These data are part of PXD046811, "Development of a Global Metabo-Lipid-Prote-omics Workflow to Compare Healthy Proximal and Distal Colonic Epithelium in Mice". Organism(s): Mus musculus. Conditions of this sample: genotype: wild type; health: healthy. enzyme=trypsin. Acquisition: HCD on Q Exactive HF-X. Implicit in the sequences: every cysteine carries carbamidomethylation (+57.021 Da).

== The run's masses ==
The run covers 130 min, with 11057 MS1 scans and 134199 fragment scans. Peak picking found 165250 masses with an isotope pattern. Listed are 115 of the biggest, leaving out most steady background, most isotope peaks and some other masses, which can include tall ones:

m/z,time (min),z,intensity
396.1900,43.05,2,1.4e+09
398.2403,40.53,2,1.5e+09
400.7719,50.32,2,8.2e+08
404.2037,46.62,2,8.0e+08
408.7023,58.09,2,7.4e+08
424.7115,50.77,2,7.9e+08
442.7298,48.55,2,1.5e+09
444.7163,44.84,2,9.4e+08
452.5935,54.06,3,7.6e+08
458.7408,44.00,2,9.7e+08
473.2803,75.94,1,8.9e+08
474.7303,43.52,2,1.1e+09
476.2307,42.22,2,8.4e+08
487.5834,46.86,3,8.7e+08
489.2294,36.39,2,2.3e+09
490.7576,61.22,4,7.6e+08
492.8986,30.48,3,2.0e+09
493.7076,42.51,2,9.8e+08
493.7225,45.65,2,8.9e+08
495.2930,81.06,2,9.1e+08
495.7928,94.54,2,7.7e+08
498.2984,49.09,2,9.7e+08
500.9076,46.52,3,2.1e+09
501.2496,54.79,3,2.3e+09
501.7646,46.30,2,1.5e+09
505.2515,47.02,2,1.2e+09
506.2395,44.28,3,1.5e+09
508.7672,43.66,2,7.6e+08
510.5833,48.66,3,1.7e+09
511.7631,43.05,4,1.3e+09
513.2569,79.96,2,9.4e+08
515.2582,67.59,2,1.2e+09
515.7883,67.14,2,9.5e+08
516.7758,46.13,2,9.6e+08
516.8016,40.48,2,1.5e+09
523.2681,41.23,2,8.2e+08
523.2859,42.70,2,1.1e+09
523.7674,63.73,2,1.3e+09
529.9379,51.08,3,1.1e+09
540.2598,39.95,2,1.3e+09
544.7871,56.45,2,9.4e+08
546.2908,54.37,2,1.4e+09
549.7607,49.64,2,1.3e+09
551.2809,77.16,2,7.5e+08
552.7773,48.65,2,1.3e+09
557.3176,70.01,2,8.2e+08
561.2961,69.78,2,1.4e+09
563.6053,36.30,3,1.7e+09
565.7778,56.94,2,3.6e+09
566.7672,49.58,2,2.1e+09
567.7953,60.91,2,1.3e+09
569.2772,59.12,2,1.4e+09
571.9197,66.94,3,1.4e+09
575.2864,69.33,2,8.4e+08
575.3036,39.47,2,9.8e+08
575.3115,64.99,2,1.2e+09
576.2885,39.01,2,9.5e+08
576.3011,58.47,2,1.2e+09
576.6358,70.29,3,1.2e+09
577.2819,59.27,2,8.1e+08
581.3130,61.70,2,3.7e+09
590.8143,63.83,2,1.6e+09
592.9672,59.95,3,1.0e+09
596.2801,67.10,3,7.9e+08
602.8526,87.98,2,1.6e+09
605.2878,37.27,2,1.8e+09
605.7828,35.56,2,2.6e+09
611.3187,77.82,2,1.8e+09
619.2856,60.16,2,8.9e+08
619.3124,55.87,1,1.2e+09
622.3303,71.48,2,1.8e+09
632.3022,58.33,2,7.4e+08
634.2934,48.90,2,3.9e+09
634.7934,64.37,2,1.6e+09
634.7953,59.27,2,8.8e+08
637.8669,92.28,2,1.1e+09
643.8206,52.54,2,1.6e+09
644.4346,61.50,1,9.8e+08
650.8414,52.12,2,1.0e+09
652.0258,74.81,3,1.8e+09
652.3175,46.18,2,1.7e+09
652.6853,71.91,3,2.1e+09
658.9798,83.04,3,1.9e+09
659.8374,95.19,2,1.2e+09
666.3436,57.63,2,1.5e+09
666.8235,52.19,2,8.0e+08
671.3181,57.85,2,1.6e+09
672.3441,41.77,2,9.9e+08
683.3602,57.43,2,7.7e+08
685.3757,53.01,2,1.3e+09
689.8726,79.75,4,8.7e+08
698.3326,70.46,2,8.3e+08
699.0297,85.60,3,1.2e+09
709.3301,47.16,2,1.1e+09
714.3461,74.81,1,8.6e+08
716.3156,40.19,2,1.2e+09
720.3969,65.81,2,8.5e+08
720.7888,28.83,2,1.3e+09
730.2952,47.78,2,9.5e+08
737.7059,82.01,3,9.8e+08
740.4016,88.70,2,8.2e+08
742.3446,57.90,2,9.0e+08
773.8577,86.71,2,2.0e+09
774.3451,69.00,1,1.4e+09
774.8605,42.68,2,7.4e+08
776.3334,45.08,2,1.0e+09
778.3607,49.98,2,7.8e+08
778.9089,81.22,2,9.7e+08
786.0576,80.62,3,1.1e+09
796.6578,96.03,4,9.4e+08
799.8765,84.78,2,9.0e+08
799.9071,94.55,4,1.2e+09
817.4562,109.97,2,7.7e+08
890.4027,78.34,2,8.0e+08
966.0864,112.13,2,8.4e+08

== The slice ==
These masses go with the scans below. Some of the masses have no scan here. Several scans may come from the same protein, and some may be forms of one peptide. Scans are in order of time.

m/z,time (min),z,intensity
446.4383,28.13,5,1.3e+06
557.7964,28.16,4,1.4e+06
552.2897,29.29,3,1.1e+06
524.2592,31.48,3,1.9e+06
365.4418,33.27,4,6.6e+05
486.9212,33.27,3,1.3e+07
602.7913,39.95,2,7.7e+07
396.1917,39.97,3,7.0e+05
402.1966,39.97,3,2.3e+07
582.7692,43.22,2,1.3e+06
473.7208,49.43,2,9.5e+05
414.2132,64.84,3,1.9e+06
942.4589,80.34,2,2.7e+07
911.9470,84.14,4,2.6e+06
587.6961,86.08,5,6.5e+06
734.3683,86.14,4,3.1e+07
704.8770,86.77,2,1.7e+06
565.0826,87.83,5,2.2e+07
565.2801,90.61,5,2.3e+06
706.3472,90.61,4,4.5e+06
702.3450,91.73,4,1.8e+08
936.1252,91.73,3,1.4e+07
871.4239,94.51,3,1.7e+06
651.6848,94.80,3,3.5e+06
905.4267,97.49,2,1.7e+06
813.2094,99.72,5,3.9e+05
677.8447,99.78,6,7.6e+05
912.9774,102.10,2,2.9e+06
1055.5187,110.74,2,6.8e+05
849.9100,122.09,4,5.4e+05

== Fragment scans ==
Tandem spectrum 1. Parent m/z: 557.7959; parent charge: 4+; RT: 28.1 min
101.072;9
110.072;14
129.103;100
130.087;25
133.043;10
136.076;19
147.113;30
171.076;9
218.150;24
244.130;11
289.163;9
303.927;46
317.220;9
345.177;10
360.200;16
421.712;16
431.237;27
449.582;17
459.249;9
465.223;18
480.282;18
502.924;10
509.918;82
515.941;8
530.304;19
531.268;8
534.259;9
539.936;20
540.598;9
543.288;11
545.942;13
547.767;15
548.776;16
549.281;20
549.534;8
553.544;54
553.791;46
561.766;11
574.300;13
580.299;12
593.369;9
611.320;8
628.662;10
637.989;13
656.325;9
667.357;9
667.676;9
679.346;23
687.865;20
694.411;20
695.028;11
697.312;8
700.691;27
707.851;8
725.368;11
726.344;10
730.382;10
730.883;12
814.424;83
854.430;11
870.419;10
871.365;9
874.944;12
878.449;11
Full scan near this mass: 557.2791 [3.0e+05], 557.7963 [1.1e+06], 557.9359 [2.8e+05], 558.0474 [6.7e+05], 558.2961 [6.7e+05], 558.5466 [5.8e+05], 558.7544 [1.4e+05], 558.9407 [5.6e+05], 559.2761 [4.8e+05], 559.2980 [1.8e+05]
Ranked matches:
1. KTDKQPAQRPSHCTIYVAK [99%]
Explained peaks: 129.103: y1-H2O | 814.424: y14++ | 553.544: prec-NH3++++ | 553.791: prec-NH3++++ isotope | 147.113: y1 | 700.691: y18+++ | 130.087: y1-NH3 | 218.150: y2 | 679.346: b12-NH3++ | 687.865: b12++ | 694.411: y6 | 136.076: Y immonium | 480.282: y4 | 110.072: H immonium | 545.942: b14+++ | 637.989: b16+++ | 874.944: b15++ | 730.883: y12++ isotope | 854.430: y7 | 244.130: internal DK | 543.288: y14+++ | 878.449: y15++ | 345.177: b3 | 730.382: y12++ | 628.662: y16+++ | 133.043: C(cam) immonium | 593.369: y5 | 317.220: y3 | 101.072: Q immonium | 531.268: y9-NH3++

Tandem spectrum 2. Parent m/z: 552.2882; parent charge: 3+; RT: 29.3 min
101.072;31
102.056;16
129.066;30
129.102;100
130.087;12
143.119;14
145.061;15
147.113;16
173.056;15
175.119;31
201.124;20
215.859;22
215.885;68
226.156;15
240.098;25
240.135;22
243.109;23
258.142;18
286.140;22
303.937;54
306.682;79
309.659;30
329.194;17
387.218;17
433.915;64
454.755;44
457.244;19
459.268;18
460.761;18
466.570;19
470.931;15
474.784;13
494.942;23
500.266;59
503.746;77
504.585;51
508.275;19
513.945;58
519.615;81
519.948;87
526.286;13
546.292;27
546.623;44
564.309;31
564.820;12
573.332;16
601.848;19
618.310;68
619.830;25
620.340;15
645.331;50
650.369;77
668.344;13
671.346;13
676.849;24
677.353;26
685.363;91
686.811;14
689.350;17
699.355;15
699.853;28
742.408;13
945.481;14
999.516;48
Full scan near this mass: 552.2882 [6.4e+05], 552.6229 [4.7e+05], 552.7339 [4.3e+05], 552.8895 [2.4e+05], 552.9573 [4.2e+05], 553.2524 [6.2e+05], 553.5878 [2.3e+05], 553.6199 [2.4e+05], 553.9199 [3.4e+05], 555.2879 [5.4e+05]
Ranked matches:
1. DGLNQKPEKGENGIR [99%]
Explained peaks: 685.363: y12++ | 500.266: y9++ | 513.945: y14+++ | 645.331: y6 | 999.516: y9 | 546.623: prec-H2O+++ isotope | 101.072: Q immonium | 175.119: y1 | 564.309: y10++ | 546.292: prec-H2O+++ | 677.353: y12-NH3++ isotope | 619.830: y11-NH3++ | 676.849: y12-NH3++ | 494.942: y13+++ | 286.140: b3 | 457.244: y12+++ | 459.268: y4 | 258.142: a3 | 387.218: y7++ | 102.056: E immonium | 145.061: a2 | 173.056: b2

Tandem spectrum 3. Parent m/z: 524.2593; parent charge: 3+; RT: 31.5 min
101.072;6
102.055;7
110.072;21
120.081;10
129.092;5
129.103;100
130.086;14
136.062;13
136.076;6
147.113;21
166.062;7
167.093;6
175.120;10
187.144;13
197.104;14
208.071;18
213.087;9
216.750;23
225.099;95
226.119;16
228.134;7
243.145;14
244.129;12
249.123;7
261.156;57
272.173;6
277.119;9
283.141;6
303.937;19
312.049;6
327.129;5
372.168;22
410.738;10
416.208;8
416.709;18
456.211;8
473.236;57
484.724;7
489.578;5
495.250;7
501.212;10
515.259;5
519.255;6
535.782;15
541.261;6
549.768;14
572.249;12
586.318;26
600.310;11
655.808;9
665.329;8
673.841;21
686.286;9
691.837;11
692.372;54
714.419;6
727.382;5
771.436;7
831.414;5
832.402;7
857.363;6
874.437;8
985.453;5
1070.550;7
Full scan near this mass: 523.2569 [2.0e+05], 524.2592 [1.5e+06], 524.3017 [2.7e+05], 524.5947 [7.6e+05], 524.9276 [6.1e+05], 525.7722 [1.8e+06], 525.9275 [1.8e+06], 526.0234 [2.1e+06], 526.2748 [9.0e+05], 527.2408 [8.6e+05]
Ranked matches:
1. SHFEANNGKLPDNK [99%]
Explained peaks: 129.103: y1-H2O | 225.099: b2 | 261.156: y2 | 473.236: y4 | 586.318: y5 | 372.168: b3 | 147.113: y1 | 673.841: y12++ | 110.072: H immonium | 535.782: y10++ | 197.104: a2 | 243.145: y2-H2O | 549.768: b10++ | 130.086: y1-NH3 | 244.129: y2-NH3 | 572.249: b5 | 600.310: y11++ | 501.212: b4 | 120.081: F immonium | 655.808: b12++ | 277.119: internal FE | 686.286: b6 | 213.087: internal PD | 665.329: y12-NH3++ | 456.211: y4-NH3 | 771.436: y7 | 495.250: y13+++ | 102.055: E immonium | 249.123: internal FE-CO | 484.724: b9-NH3++ | 1070.550: y10 | 541.261: b10-NH3++ | 714.419: y6 | 857.363: b8 | 327.129: internal PDN | 985.453: b9

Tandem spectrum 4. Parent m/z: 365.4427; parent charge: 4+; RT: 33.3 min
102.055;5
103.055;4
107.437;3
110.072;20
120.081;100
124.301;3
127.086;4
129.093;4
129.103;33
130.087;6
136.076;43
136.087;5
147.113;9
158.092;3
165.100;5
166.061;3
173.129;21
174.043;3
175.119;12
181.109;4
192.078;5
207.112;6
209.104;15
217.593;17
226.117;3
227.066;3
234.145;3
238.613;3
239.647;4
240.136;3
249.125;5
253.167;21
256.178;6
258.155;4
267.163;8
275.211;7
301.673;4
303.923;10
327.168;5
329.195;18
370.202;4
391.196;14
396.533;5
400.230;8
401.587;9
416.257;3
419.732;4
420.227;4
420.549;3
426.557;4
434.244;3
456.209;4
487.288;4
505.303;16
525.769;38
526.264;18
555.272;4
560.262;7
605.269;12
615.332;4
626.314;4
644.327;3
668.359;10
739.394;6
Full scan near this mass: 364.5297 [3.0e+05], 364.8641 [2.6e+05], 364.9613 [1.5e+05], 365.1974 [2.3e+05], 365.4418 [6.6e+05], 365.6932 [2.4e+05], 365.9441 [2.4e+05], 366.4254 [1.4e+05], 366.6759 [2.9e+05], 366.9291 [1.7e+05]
Ranked matches:
1. FEDKTVAYTEKK [99%]
Explained peaks: 120.081: F immonium | 136.076: Y immonium | 129.103: y1-H2O | 505.303: y4 | 668.359: y5 | 147.113: y1 | 275.211: y2 | 130.087: y1-NH3 | 739.394: y6 | 102.055: E immonium | 249.125: a2 | 419.732: y7++ | 370.202: y6++ | 487.288: y4-H2O

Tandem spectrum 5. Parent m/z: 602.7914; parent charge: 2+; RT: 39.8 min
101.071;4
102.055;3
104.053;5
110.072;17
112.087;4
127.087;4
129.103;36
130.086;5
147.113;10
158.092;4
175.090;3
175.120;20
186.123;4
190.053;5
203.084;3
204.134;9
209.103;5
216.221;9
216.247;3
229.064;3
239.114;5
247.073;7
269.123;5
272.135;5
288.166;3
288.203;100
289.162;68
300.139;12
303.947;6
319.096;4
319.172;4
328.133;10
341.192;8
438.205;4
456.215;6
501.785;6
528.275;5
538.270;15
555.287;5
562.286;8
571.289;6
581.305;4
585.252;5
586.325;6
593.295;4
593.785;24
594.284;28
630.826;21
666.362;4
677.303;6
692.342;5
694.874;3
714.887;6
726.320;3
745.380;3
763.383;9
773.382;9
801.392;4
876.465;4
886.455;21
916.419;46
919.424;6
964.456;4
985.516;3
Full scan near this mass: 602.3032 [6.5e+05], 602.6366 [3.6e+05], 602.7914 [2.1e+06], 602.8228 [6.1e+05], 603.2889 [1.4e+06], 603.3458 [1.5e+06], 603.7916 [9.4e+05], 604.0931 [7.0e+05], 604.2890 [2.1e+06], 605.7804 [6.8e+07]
Ranked matches:
1. ERLELCDNR [99%]
Explained peaks: 289.162: y2 | 916.419: b7 | 594.284: prec-NH3++ | 593.785: prec-H2O++ | 175.120: y1 | 538.270: y8++ | 677.303: y5 | 919.424: y7 | 269.123: b2-NH3 | 528.275: b4 | 272.135: y2-NH3 | 801.392: b6 | 112.087: R-NH3 immonium | 158.092: y1-NH3 | 102.055: a1

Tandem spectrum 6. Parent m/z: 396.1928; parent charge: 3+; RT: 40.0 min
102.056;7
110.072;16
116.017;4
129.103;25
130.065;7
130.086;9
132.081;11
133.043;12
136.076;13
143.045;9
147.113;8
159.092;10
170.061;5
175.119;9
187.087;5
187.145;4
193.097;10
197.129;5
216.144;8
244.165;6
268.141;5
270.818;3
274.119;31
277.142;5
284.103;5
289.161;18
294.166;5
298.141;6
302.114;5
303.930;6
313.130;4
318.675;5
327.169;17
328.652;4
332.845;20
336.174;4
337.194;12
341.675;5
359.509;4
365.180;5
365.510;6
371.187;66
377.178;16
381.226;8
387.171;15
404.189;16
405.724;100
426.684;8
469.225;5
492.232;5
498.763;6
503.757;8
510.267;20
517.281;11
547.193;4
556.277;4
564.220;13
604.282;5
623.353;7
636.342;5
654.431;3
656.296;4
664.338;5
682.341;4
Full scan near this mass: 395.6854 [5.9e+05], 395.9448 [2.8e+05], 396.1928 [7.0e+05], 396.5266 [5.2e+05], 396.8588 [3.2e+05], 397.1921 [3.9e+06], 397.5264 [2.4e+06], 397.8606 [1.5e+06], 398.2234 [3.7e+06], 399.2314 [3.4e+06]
Ranked matches:
1. ERLE(-h2o)LCDNR [45%]
2. E(-h2o)RLELCDNR [40%]
Same sequence; the site is what is uncertain.
Explained peaks (top candidate): 510.267: b4 | 289.161: y2 | 404.189: y3 | 564.220: y4 | 133.043: C(cam) immonium | 175.119: y1 | 381.226: b3-H2O | 102.056: a1 | 623.353: b5 | 268.141: b2-H2O | 547.193: y4-NH3

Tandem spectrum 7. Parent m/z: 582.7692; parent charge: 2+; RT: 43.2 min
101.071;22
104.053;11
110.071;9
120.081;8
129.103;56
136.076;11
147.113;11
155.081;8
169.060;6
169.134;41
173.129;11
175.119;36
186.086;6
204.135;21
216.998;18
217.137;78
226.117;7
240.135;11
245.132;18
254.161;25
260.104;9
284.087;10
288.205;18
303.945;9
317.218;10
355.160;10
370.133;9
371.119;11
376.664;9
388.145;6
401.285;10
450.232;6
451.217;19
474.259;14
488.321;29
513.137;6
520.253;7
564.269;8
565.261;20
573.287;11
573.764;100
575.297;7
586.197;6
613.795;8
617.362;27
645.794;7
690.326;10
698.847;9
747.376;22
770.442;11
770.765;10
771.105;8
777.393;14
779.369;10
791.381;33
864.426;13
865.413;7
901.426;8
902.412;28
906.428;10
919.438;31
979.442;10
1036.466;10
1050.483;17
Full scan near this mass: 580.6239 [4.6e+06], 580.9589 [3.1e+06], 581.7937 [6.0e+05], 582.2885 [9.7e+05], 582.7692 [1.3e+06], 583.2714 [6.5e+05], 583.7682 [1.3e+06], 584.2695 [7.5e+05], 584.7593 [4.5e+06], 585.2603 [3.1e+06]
Ranked matches:
1. QGDSCESIIR [99%]
Explained peaks: 573.764: prec-H2O++ | 175.119: y1 | 488.321: y4 | 617.362: y5 | 101.071: a1 | 288.205: y2 | 777.393: y6 | 864.426: y7 | 371.119: b4-NH3 | 1036.466: y9 | 401.285: y3 | 284.087: b3-NH3 | 979.442: y8 | 370.133: b4-H2O | 169.060: b2-NH3 | 186.086: b2 | 388.145: b4
Likely co-fragmented peptide: IMQTDEEIGK/2 at m/z 582.29, with 147.113: y1 | 204.135: y2 | 245.132: b2 | 317.218: y3 | 690.326: y6 | 791.381: y7 | 919.438: y8 | 1050.483: y9

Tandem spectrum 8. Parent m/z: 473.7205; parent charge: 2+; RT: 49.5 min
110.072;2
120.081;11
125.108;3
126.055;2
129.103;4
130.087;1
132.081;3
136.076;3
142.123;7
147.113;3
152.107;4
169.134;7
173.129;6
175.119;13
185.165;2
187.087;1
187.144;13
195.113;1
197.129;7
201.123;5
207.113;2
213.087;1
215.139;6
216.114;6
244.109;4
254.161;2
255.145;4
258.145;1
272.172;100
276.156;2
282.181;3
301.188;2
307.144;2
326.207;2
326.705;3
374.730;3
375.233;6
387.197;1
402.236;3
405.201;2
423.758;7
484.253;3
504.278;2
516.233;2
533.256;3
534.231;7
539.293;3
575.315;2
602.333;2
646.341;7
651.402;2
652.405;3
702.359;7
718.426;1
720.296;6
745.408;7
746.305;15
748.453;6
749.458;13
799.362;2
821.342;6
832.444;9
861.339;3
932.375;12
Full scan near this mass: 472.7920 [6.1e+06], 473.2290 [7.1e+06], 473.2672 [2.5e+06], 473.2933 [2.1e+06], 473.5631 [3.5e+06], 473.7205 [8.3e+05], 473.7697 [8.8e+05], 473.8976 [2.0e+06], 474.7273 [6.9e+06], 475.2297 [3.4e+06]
Ranked matches:
1. FSEYLCK [90%]
Explained peaks: 120.081: F immonium | 129.103: y1-H2O | 136.076: Y immonium | 147.113: y1 | 799.362: y6 | 307.144: y2 | 207.113: a2 | 130.087: y1-NH3
Likely co-fragmented peptide: ISVLQEEK/2 at m/z 473.27, with 201.123: b2 | 276.156: y2 | 405.201: y3 | 533.256: y4 | 646.341: y5 | 745.408: y6 | 832.444: y7

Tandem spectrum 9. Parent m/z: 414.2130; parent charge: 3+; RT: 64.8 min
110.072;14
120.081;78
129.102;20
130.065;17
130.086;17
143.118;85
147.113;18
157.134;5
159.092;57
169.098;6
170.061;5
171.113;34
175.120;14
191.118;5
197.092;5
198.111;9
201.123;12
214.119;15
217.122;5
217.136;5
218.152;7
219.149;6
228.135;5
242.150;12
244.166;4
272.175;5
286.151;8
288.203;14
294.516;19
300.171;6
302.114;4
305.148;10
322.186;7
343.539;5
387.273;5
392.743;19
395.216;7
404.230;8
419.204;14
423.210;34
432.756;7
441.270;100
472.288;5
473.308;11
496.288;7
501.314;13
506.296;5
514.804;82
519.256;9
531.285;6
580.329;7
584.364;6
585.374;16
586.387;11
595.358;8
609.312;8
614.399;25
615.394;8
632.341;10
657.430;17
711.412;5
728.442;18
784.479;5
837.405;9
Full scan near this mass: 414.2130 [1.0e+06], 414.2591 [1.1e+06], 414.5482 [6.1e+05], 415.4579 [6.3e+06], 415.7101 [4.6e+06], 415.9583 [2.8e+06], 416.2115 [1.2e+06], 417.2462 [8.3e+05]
Ranked matches:
1. REHWLDWAK [99%]
Explained peaks: 159.092: W immonium | 423.210: b3 | 129.102: y1-H2O | 147.113: y1 | 130.086: y1-NH3 | 419.204: b6++ | 110.072: H immonium | 201.123: y2-NH3 | 632.341: y5 | 305.148: b4++ | 837.405: b6 | 519.256: y4 | 286.151: b2 | 404.230: y3 | 395.216: a3 | 218.152: y2

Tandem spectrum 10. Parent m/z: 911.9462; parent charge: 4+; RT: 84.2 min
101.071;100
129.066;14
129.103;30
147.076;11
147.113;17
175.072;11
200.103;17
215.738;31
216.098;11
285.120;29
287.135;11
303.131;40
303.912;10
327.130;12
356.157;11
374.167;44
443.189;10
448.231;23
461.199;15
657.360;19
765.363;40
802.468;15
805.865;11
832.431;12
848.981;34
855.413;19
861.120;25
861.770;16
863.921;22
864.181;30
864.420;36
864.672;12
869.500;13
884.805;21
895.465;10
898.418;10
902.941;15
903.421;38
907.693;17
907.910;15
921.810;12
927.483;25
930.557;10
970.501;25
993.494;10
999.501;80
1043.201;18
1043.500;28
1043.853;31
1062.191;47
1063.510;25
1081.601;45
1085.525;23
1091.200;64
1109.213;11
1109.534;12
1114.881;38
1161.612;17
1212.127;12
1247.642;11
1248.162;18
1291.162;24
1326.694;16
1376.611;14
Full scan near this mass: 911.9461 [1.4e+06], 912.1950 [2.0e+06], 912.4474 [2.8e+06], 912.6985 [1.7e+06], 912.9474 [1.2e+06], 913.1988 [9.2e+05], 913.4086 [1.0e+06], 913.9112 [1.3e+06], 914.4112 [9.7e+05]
Ranked matches:
1. SSQASGMSEQASATCPPRDPEQVAELKQELTALK [99%]
Explained peaks: 101.071: Q immonium | 999.501: y27+++ | 1091.200: y30+++ | 1062.191: y29+++ | 1081.601: y19++ | 374.167: b4 | 303.131: b3 | 1114.881: y31+++ | 848.981: y15++ | 129.103: y1-H2O | 285.120: b3-H2O | 927.483: y25+++ | 861.120: y23+++ | 970.501: y26+++ | 1291.162: y23++ | 884.805: y24+++ | 1043.201: y28+++ | 200.103: internal QA | 147.113: y1 | 907.693: prec-NH3++++ | 1161.612: y20++ | 1326.694: y24++ | 802.468: y7 | 461.199: b5 | 1212.127: y21++ | 1247.642: y22++ | 175.072: b2 | 216.098: internal SQ | 287.135: internal SQA | 356.157: b4-H2O | 147.076: a2 | 443.189: b5-H2O | 930.557: y8

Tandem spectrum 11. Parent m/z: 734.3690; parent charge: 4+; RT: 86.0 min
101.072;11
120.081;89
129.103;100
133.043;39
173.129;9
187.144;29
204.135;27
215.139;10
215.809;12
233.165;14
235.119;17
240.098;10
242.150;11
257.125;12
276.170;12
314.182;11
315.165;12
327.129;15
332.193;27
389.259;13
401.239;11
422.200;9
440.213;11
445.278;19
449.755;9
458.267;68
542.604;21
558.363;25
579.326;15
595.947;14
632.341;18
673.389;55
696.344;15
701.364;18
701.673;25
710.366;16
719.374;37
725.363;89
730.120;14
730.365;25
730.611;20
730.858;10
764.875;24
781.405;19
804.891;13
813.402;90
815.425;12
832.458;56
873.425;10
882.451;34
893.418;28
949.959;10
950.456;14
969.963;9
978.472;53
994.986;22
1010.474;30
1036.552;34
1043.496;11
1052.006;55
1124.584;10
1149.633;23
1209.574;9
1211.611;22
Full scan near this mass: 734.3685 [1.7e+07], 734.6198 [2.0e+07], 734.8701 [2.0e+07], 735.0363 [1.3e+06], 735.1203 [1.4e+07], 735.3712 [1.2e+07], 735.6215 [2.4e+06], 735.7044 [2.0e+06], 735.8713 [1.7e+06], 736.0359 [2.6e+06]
Ranked matches:
1. KFIQDSIFGLCPHMTEDNKDLIQGK [99%]
Explained peaks: 129.103: y1-H2O | 813.402: y14++ | 120.081: F immonium | 458.267: y8++ | 832.458: b7 | 1052.006: y18++ | 673.389: y6 | 978.472: y17++ | 133.043: C(cam) immonium | 719.374: b6 | 1036.552: b9 | 1010.474: b17++ | 893.418: y15++ | 332.193: y3 | 204.135: y2 | 730.365: prec-NH3++++ isotope | 701.673: y18+++ | 558.363: y5 | 764.875: y13++ | 1149.633: b10 | 542.604: y14+++ | 730.611: prec-NH3++++ 2nd isotope | 445.278: y4 | 701.364: b6-H2O | 632.341: b5 | 235.119: internal PH | 696.344: y12++ | 595.947: y15+++ | 730.120: prec-NH3++++ | 950.456: y16++ isotope | 804.891: y14-NH3++ | 389.259: b3 | 815.425: b7-NH3 | 315.165: y3-NH3 | 276.170: b2 | 1043.496: y18-NH3++ | 242.150: internal IQ | 101.072: Q immonium | 314.182: y3-H2O | 730.858: prec-NH3++++ 3rd isotope | 949.959: y16++ | 969.963: y17-NH3++ | 449.755: y8-NH3++ | 1209.574: y21++
Likely co-fragmented peptide: QQSLETAMSFVAR/2 at m/z 734.37, with 257.125: b2 | 579.326: y5 | 710.366: y6 | 781.405: y7 | 882.451: y8 | 1124.584: y10 | 1211.611: y11

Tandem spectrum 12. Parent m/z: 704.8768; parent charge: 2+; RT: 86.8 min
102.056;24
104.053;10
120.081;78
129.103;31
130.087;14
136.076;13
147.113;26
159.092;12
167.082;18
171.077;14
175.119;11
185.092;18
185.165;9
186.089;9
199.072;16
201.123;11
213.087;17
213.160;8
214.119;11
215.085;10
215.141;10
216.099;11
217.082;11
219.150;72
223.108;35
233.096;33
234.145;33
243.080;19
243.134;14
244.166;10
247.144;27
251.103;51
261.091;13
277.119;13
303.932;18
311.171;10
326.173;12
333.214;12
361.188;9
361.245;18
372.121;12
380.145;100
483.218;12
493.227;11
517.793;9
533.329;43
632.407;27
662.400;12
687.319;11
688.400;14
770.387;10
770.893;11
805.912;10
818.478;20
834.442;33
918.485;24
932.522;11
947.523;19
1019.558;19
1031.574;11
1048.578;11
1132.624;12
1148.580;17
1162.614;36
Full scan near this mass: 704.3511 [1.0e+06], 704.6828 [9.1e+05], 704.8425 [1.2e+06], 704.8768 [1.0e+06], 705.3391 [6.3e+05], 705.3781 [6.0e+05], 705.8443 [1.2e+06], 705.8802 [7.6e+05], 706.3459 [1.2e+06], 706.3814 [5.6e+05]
Ranked matches:
1. FVNTLNEMVTIK [99%]
Explained peaks: 120.081: F immonium | 219.150: a2 | 1162.614: y10 | 834.442: y7 | 129.103: y1-H2O | 247.144: b2 | 147.113: y1 | 102.056: E immonium | 947.523: y8 | 361.245: y3 | 130.087: y1-NH3 | 1048.578: y9 | 104.053: M immonium | 361.188: b3
Likely co-fragmented peptide: ESVNAAFEMTLTEGNKLEK/3 at m/z 704.35, with 217.082: b2 | 688.400: y6 | 918.485: y8 | 1031.574: y9 | 1132.624: y10

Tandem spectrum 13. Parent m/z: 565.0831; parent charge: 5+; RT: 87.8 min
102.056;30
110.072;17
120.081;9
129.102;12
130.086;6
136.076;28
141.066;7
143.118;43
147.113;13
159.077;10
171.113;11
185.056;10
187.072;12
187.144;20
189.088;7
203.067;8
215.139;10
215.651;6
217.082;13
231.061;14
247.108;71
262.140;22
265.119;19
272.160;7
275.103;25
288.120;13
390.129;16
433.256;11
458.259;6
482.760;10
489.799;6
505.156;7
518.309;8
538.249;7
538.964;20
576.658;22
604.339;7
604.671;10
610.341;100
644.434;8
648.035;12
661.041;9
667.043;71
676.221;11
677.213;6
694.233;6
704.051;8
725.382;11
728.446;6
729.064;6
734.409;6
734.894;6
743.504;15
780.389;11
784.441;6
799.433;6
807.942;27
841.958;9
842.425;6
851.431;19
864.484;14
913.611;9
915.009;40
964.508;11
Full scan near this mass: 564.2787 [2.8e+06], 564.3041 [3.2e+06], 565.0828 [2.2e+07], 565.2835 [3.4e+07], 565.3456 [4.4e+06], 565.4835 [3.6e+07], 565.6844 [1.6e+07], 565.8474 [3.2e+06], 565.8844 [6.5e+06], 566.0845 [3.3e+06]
Ranked matches:
1. EYDDNGEGITIFRPLHLANKFEDK [99%]
Explained peaks: 610.341: y15+++ | 667.043: y17+++ | 143.118: internal GI-CO | 915.009: y15++ | 102.056: a1 | 136.076: Y immonium | 807.942: y13++ | 275.103: b2-H2O | 576.658: y14+++ | 262.140: y2 | 538.964: y13+++ | 187.144: internal IT-CO | 851.431: y7 | 265.119: a2 | 110.072: H immonium | 390.129: b3-H2O | 864.484: y14++ | 231.061: internal DD | 147.113: y1 | 187.072: internal GE | 648.035: y16+++ | 129.102: y1-H2O | 964.508: y8 | 676.221: b6-H2O | 171.113: internal GI | 780.389: y6 | 215.139: internal IT | 159.077: internal GE-CO | 482.760: y8++ | 120.081: F immonium | 203.067: internal DD-CO | 518.309: internal TIFR | 272.160: internal GIT | 538.249: y4 | 505.156: b4-H2O | 130.086: y1-NH3 | 799.433: y13-NH3++ | 729.064: y19+++ | 694.233: b6 | 734.409: y12++

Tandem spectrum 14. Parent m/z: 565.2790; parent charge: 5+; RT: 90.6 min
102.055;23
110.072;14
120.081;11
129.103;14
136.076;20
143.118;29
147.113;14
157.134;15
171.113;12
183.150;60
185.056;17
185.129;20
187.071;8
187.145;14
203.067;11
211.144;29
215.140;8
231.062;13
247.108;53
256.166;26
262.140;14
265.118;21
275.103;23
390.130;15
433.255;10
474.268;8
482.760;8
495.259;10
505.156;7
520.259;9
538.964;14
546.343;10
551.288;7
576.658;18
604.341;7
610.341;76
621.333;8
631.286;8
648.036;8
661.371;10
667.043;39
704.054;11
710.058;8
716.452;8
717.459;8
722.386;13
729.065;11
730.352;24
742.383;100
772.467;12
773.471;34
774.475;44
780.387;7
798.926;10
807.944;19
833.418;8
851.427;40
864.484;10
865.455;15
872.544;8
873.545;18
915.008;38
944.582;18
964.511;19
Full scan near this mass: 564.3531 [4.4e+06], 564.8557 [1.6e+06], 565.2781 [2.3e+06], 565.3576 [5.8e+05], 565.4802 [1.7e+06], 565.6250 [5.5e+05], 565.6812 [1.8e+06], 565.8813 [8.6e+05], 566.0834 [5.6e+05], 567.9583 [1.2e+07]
Relative to scan 13, this peptide measures about 0.98 Da heavier. The peaks in common include scan 13's y13+++, y14++, y14+++, y15++, y15+++, y16+++, y17+++ and y19+++.
Ranked matches:
1. EYDDN(deam)GEGITIFRPLHLANKFEDK [90%]
Explained peaks: 610.341: y15+++ | 183.150: internal PL-CO | 851.427: y7 | 667.043: y17+++ | 915.008: y15++ | 211.144: internal PL | 143.118: internal GI-CO | 275.103: b2-H2O | 102.055: a1 | 265.118: a2 | 185.129: internal LA | 136.076: Y immonium | 807.944: y13++ | 964.511: y8 | 576.658: y14+++ | 390.130: b3-H2O | 157.134: internal LA-CO | 262.140: y2 | 538.964: y13+++ | 110.072: H immonium | 187.145: internal IT-CO | 129.103: y1-H2O | 147.113: y1 | 231.062: internal DD | 171.113: internal GI | 729.065: y19+++ | 120.081: F immonium | 203.067: internal DD-CO | 864.484: y14++ | 215.140: internal IT | 833.418: y7-H2O | 648.036: y16+++ | 710.058: y18+++ | 187.071: internal GE | 482.760: y8++ | 780.387: y6 | 505.156: b4-H2O | 551.288: y9++

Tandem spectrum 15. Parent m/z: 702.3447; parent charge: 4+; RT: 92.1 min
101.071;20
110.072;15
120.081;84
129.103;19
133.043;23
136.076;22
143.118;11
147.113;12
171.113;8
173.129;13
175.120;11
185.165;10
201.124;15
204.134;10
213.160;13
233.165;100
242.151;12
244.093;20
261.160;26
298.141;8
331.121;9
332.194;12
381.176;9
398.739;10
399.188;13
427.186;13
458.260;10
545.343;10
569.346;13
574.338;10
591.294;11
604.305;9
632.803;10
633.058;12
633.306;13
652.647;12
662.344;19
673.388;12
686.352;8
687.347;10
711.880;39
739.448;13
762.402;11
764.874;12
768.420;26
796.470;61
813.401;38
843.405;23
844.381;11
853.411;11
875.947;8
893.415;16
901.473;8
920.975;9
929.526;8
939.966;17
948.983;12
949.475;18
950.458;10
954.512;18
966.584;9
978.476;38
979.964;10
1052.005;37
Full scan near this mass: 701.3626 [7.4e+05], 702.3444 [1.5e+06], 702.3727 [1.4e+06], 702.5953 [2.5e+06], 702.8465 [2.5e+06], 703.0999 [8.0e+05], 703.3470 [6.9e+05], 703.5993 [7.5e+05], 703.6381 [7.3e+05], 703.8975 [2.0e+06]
Against scan 11, the neutral mass is about 128.10 Da lighter. Shared peaks include that scan's y3, y6, y8++, y13++, y14++, y15++, y17++ and y18++. Moved by the same mass: that scan's b3 to 261.160 (b2 here).
Ranked matches:
1. FIQDSIFGLCPHMTEDNKDLIQGK [90%]
Explained peaks: 233.165: a2 | 120.081: F immonium | 978.476: y17++ | 813.401: y14++ | 1052.005: y18++ | 261.160: b2 | 133.043: C(cam) immonium | 101.071: Q immonium | 129.103: y1-H2O | 893.415: y15++ | 110.072: H immonium | 764.874: y13++ | 147.113: y1 | 332.194: y3 | 673.388: y6 | 652.647: y17+++ | 458.260: y8++ | 204.134: y2 | 686.352: b6-H2O

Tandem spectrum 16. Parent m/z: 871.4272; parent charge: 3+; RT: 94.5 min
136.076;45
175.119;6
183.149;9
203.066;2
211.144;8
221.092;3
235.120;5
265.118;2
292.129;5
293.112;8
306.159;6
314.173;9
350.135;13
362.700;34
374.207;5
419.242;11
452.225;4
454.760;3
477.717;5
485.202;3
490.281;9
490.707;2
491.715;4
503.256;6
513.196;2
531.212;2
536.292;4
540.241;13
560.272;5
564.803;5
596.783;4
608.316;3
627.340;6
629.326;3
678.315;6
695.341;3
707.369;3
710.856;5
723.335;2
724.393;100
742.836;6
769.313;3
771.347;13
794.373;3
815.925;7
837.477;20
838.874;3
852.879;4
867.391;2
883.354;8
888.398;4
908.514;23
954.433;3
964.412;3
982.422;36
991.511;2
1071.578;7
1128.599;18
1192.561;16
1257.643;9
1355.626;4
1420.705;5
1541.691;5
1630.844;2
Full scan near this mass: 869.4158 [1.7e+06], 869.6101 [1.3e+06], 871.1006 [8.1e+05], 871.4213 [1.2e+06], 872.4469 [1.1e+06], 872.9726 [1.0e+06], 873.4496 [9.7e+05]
Ranked matches:
1. LVERLGAGQFGEVWMGYYNGHTK [60%]
Explained peaks: 136.076: Y immonium | 1128.599: b11 | 771.347: y13++ | 1257.643: b12 | 1071.578: b10 | 678.315: y11++ | 742.836: y12++ | 564.803: b11++ | 1541.691: y13 | 1355.626: y11 | 536.292: b10++ | 629.326: b12++ | 964.412: y17-NH3++

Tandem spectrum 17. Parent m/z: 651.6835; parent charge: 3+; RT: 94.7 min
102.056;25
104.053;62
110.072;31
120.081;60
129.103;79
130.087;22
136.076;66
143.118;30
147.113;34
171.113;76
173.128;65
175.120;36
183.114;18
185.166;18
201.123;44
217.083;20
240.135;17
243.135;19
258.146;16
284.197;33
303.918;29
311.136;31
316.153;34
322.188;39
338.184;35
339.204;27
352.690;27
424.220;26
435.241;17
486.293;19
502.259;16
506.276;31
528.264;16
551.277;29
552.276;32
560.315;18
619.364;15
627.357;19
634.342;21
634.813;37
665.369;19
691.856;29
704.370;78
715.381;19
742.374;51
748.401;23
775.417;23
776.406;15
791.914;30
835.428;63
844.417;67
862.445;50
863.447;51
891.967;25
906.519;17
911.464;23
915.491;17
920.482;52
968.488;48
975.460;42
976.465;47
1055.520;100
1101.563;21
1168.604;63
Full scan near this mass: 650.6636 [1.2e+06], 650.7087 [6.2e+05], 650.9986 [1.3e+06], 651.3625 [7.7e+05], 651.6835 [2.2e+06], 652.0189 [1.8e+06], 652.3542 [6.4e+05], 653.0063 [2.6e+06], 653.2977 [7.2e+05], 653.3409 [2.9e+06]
Ranked matches:
1. IGLSVSEVISGYEIACKK [99%]
Explained peaks: 1055.520: y9 | 129.103: y1-H2O | 171.113: b2 | 136.076: Y immonium | 835.428: y15++ | 1168.604: y10 | 920.482: y17++ | 742.374: y13++ | 968.488: y8 | 316.153: internal VSE | 147.113: y1 | 284.197: b3 | 506.276: y4 | 143.118: a2 | 791.914: y14++ | 102.056: E immonium | 891.967: y16++ | 911.464: y7 | 748.401: y6 | 130.087: y1-NH3 | 634.342: y11++ | 435.241: y3 | 240.135: internal GLS-H2O | 258.146: internal GLS | 528.264: y9++ | 619.364: y5
Likely co-fragmented peptide: SRADLTAEMISAPLGDFR/3 at m/z 650.66, with 175.120: y1 | 322.188: y2 | 704.370: y6 | 844.417: b8 | 862.445: y8 | 975.460: b9

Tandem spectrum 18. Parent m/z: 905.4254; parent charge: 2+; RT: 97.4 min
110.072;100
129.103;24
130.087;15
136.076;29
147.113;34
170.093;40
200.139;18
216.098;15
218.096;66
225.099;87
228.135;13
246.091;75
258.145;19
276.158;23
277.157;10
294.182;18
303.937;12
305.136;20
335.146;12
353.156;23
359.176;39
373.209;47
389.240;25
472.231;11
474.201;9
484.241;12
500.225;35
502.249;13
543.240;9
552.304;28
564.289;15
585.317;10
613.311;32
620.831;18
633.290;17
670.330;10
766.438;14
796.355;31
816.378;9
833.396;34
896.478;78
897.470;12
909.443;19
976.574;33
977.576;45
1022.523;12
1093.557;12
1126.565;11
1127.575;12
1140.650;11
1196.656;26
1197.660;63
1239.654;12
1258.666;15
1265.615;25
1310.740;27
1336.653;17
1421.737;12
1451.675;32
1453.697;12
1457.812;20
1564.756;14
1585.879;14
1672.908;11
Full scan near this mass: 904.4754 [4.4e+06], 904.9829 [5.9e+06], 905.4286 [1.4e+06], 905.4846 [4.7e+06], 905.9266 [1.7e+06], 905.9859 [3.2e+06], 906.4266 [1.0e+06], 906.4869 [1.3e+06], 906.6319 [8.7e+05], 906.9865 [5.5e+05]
Ranked matches:
1. NMIDAGDALIYMEPEK [99%]
Explained peaks: 246.091: b2 | 218.096: a2 | 373.209: y3 | 359.176: b3 | 147.113: y1 | 1451.675: y13 | 796.355: y6 | 136.076: Y immonium | 1265.615: y11 | 129.103: y1-H2O | 276.158: y2 | 258.145: y2-H2O | 909.443: y7 | 633.290: y5 | 1336.653: y12 | 130.087: y1-NH3 | 1564.756: y14 | 502.249: y4 | 484.241: y4-H2O | 1093.557: y9 | 1022.523: y8 | 474.201: b4
Likely co-fragmented peptide: HSQFIGYPITLYLEK/2 at m/z 904.98, with 225.099: b2 | 353.156: b3 | 389.240: y3 | 500.225: b4 | 552.304: y4 | 613.311: b5 | 670.330: b6 | 766.438: y6 | 833.396: b7 | 976.574: y8 | 1196.656: y10

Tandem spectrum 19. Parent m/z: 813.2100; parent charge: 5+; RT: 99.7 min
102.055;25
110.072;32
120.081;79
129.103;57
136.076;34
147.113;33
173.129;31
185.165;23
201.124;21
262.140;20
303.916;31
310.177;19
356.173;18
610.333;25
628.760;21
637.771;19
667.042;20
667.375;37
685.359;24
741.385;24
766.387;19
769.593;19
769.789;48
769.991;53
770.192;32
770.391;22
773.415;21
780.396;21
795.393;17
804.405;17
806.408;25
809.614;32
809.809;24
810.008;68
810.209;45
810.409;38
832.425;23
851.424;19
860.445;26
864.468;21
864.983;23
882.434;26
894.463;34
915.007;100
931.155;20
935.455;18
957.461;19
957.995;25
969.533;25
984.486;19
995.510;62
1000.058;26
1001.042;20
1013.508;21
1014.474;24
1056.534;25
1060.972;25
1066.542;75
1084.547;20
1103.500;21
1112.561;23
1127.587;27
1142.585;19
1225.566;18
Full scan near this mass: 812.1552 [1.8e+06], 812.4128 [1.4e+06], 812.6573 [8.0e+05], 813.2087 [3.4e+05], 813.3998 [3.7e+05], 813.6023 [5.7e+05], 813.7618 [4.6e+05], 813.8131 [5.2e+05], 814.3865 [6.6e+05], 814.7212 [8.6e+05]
Against scan 14, the neutral mass is about 1239.66 Da heavier. Shared peaks include scan 14's y1, y2, y6, y7, y15++, y15+++ and y17+++.
Ranked matches:
1. FAHTNIESLVKEYDDN(deam)GEGITIFRPLHLANKFEDK [75%]
Explained peaks: 915.007: y15++ | 120.081: F immonium | 810.008: prec-NH3^5 isotope | 995.510: b9-H2O | 129.103: y1-H2O | 769.991: y33^5 2nd isotope | 769.789: y33^5 isotope | 810.209: prec-NH3^5 2nd isotope | 810.409: prec-NH3^5 3rd isotope | 667.375: y17+++ isotope | 136.076: Y immonium | 147.113: y1 | 770.192: y33^5 3rd isotope | 110.072: H immonium | 809.614: prec-H2O^5 | 1000.058: y17++ | 1060.972: b19++ | 102.055: E immonium | 610.333: y15+++ | 809.809: prec-NH3^5 | 685.359: b12++ | 1112.561: b10 | 780.396: y6 | 1013.508: b9 | 667.042: y17+++ | 1084.547: y9-NH3 | 262.140: y2 | 851.424: y7 | 769.593: y33^5 | 356.173: b3

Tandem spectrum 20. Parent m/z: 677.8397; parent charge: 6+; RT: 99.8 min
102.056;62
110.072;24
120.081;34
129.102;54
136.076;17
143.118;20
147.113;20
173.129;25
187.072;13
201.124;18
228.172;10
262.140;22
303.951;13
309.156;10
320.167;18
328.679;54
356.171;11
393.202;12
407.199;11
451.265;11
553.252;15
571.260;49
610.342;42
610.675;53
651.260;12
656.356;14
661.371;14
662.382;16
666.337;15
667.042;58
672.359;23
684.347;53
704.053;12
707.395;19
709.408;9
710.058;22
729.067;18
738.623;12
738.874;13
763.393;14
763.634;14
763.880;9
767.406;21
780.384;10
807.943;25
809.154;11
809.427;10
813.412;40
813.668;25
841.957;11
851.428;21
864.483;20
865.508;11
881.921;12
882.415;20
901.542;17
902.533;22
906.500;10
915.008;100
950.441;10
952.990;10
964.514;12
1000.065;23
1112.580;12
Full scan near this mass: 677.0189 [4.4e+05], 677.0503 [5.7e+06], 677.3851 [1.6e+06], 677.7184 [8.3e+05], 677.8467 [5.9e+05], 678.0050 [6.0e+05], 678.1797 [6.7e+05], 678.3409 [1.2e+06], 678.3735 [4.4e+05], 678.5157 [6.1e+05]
Relative to scan 14, this peptide measures about 1239.64 Da heavier. Recurring here: scan 14's y8, y13++, y14++, y15++, y15+++, y17+++, y18+++ and y19+++.
Ranked matches:
1. FAHTNIESLVKEYDDN(deam)GEGITIFRPLHLANKFEDK [80%]
2. FAHTNIESLVKEYDDNGEGITIFRPLHLANKFEDK selected as M+1 [10%]
A deamidated peptide is hard to tell from a heavier isotope of the unmodified one.
Explained peaks (top candidate): 915.008: y15++ | 102.056: E immonium | 667.042: y17+++ | 129.102: y1-H2O | 610.675: y15+++ isotope | 684.347: b6 | 571.260: b5 | 610.342: y15+++ | 120.081: F immonium | 807.943: y13++ | 173.129: internal SL-CO | 110.072: H immonium | 1000.065: y17++ | 710.058: y18+++ | 262.140: y2 | 767.406: y20+++ | 851.428: y7 | 882.415: b8-H2O | 864.483: y14++ | 147.113: y1 | 201.124: internal SL | 729.067: y19+++ | 136.076: Y immonium | 553.252: b5-H2O | 656.356: y11++ | 187.072: internal GE | 881.921: b15++ | 964.514: y8 | 1112.580: b10 | 356.171: b3 | 407.199: b7++ | 780.384: y6 | 906.500: y15-NH3++ | 228.172: internal VK

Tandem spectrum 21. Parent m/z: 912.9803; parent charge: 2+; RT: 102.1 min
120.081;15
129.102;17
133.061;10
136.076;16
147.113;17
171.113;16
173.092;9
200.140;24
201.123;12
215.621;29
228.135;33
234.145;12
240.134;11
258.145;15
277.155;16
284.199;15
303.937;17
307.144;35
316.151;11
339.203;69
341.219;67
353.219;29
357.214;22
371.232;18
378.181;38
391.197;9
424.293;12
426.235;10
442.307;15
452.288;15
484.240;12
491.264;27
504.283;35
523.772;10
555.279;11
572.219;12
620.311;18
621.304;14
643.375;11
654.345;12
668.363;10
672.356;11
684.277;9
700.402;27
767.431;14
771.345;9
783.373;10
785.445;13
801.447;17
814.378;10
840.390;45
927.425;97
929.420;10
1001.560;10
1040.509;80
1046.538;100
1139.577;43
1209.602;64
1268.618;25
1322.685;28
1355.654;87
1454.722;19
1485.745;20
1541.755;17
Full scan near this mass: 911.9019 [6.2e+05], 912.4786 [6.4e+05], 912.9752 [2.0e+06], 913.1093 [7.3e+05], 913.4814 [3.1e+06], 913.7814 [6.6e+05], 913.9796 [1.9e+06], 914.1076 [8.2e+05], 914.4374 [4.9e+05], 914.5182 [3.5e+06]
Relative to scan 17, the neutral mass is about 128.08 Da lighter. Shared peaks include scan 17's b2, b3 and y1. Moved by the same mass: scan 17's y6 to 620.311 (y5 here), y7 to 783.373 (y6 here), y8 to 840.390 (y7 here), y9 to 927.425 (y8 here), y10 to 1040.509 (y9 here).
Ranked matches:
1. IGLSVSEVISGYEIACK [90%]
Explained peaks: 927.425: y8 | 1355.654: y12 | 1040.509: y9 | 840.390: y7 | 1139.577: y10 | 378.181: y3 | 307.144: y2 | 353.219: b4-H2O | 491.264: y4 | 1268.618: y11 | 357.214: internal GLSV | 1454.722: y13 | 371.232: b4 | 620.311: y5 | 147.113: y1 | 1541.755: y14 | 129.102: y1-H2O | 171.113: b2 | 136.076: Y immonium | 284.199: b3 | 258.145: internal GLS | 452.288: b5-H2O | 767.431: b8-H2O | 785.445: b8 | 201.123: internal LS | 316.151: internal VSE | 240.134: internal GLS-H2O | 783.373: y6 | 668.363: b7-H2O

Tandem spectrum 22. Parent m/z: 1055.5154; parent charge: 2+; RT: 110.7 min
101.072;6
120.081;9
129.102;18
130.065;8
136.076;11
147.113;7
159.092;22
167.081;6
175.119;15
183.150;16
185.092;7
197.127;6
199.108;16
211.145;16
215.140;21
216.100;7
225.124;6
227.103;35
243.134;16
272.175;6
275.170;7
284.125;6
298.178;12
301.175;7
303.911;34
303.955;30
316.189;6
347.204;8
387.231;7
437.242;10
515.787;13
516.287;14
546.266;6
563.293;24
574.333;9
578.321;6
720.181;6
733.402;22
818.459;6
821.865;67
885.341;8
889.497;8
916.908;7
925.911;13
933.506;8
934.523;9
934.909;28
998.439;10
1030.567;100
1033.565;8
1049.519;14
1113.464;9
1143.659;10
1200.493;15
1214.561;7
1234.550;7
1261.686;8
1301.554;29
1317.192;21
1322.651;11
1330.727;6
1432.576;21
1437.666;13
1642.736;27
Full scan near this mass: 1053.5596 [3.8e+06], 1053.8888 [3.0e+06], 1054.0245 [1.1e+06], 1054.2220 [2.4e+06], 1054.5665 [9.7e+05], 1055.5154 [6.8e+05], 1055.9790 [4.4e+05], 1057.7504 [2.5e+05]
Ranked matches:
1. ALSSSNIDCLCAMINLATR [90%]
Explained peaks: 175.119: y1 | 1049.519: y9 | 1437.666: y12 | 1322.651: y11 | 574.333: y5 | 889.497: y8 | 347.204: y3 | 818.459: y7

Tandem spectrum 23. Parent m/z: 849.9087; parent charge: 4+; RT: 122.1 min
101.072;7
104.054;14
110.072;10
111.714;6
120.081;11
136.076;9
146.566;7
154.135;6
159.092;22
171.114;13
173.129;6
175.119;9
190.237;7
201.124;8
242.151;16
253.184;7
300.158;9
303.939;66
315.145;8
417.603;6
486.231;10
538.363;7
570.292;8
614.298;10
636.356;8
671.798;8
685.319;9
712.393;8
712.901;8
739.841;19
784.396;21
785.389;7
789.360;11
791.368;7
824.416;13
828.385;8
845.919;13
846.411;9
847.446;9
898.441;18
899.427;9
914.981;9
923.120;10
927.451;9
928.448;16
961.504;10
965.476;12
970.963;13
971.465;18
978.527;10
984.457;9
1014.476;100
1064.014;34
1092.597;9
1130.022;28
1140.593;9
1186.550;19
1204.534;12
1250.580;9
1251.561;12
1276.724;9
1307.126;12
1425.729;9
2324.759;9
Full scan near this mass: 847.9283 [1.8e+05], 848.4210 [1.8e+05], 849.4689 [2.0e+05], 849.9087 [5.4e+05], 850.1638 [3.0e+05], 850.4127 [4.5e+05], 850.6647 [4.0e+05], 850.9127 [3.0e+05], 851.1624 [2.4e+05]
Ranked matches:
1. LGEWQAVLQNMVSSYLVHHGYCSTATAFAR [90%]
Explained peaks: 1014.476: y18++ | 1064.014: y19++ | 159.092: W immonium | 784.396: b7 | 1186.550: y21++ | 739.841: y13++ | 971.465: y17++ isotope | 928.448: y25+++ | 242.151: internal LQ | 104.054: M immonium | 970.963: y17++ | 171.114: b2 | 824.416: y8 | 845.919: y15++ | 1204.534: y11 | 1307.126: y23++ | 789.360: y14++ | 120.081: F immonium | 486.231: b4 | 614.298: b5 | 110.072: H immonium | 984.457: y9 | 1250.580: y22++ | 927.451: y16++ | 175.119: y1 | 136.076: Y immonium | 300.158: b3 | 685.319: b6 | 315.145: internal WQ | 636.356: y6 | 101.072: Q immonium | 791.368: y21+++

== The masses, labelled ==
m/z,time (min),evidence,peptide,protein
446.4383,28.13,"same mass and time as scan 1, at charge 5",KTDKQPAQRPSHCTIYVAK,Lars1
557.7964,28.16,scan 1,KTDKQPAQRPSHCTIYVAK,Lars1
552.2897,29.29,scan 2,DGLNQKPEKGENGIR,Slc15a1
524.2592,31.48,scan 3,SHFEANNGKLPDNK,Lars1
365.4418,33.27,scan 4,FEDKTVAYTEKK,Pdia3
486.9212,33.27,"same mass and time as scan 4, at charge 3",FEDKTVAYTEKK,Pdia3
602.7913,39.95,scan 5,ERLELCDNR,Uqcrh
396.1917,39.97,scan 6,ERLE(-h2o)LCDNR (site uncertain),Uqcrh
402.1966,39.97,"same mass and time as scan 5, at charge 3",ERLELCDNR,Uqcrh
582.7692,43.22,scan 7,QGDSCESIIR,Lars1
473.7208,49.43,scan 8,FSEYLCK,Cog4
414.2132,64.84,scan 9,REHWLDWAK,Slc15a1
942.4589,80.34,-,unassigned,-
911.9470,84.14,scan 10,SSQASGMSEQASATCPPRDPEQVAELKQELTALK,Uso1
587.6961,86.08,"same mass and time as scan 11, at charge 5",KFIQDSIFGLCPHMTEDNKDLIQGK,Pdia3
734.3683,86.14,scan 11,KFIQDSIFGLCPHMTEDNKDLIQGK,Pdia3
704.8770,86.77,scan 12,FVNTLNEMVTIK,Slc15a1
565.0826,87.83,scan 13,EYDDNGEGITIFRPLHLANKFEDK,Pdia3
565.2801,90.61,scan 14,EYDDN(deam)GEGITIFRPLHLANKFEDK,Pdia3
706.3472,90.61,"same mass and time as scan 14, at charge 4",EYDDN(deam)GEGITIFRPLHLANKFEDK,Pdia3
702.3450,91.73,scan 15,FIQDSIFGLCPHMTEDNKDLIQGK,Pdia3
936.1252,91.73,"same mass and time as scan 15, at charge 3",FIQDSIFGLCPHMTEDNKDLIQGK,Pdia3
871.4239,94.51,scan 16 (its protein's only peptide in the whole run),LVERLGAGQFGEVWMGYYNGHTK (uncertain),"Lck, if the peptide is right (rests on one peptide)"
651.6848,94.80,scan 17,IGLSVSEVISGYEIACKK,Cct8
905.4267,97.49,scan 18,NMIDAGDALIYMEPEK,Lars1
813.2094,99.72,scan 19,FAHTNIESLVKEYDDN(deam)GEGITIFRPLHLANKFEDK (uncertain),"Pdia3, if the peptide is right"
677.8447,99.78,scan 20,FAHTNIESLVKEYDDN(deam)GEGITIFRPLHLANKFEDK (uncertain),Pdia3
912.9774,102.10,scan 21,IGLSVSEVISGYEIACK,Cct8
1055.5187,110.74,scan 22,ALSSSNIDCLCAMINLATR,Cog4
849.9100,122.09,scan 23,LGEWQAVLQNMVSSYLVHHGYCSTATAFAR,Ranbp10

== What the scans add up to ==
- Scans 1, 3, 7 and 18: 4 peptides of Leucine--tRNA ligase, cytoplasmic (Lars1, Q8BMJ2). These scans cover residues 499-514, 926-944, 959-972 and 1091-1100 of its 1178 residues.
- Scans 2, 9 and 12: 3 peptides of Solute carrier family 15 member 1 (Slc15a1, Q9JIP7). These scans cover residues 258-266 and 476-502 of its 709 residues.
- Scans 4, 11, 13, 14, 15 and 20: 5 peptides of Protein disulfide-isomerase A3 (Pdia3, P27773). These scans cover residues 184-226 and 234-258 of its 505 residues. Scan 19 may belong here too.
- Scans 8 and 22: 2 peptides of Conserved oligomeric Golgi complex subunit 4 (Cog4, Q8R1U1). These scans cover residues 235-241 and 465-483 of its 785 residues.
- Scans 17 and 21: 2 peptides of T-complex protein 1 subunit theta (Cct8, P42932). These scans cover residues 121-138 of its 548 residues.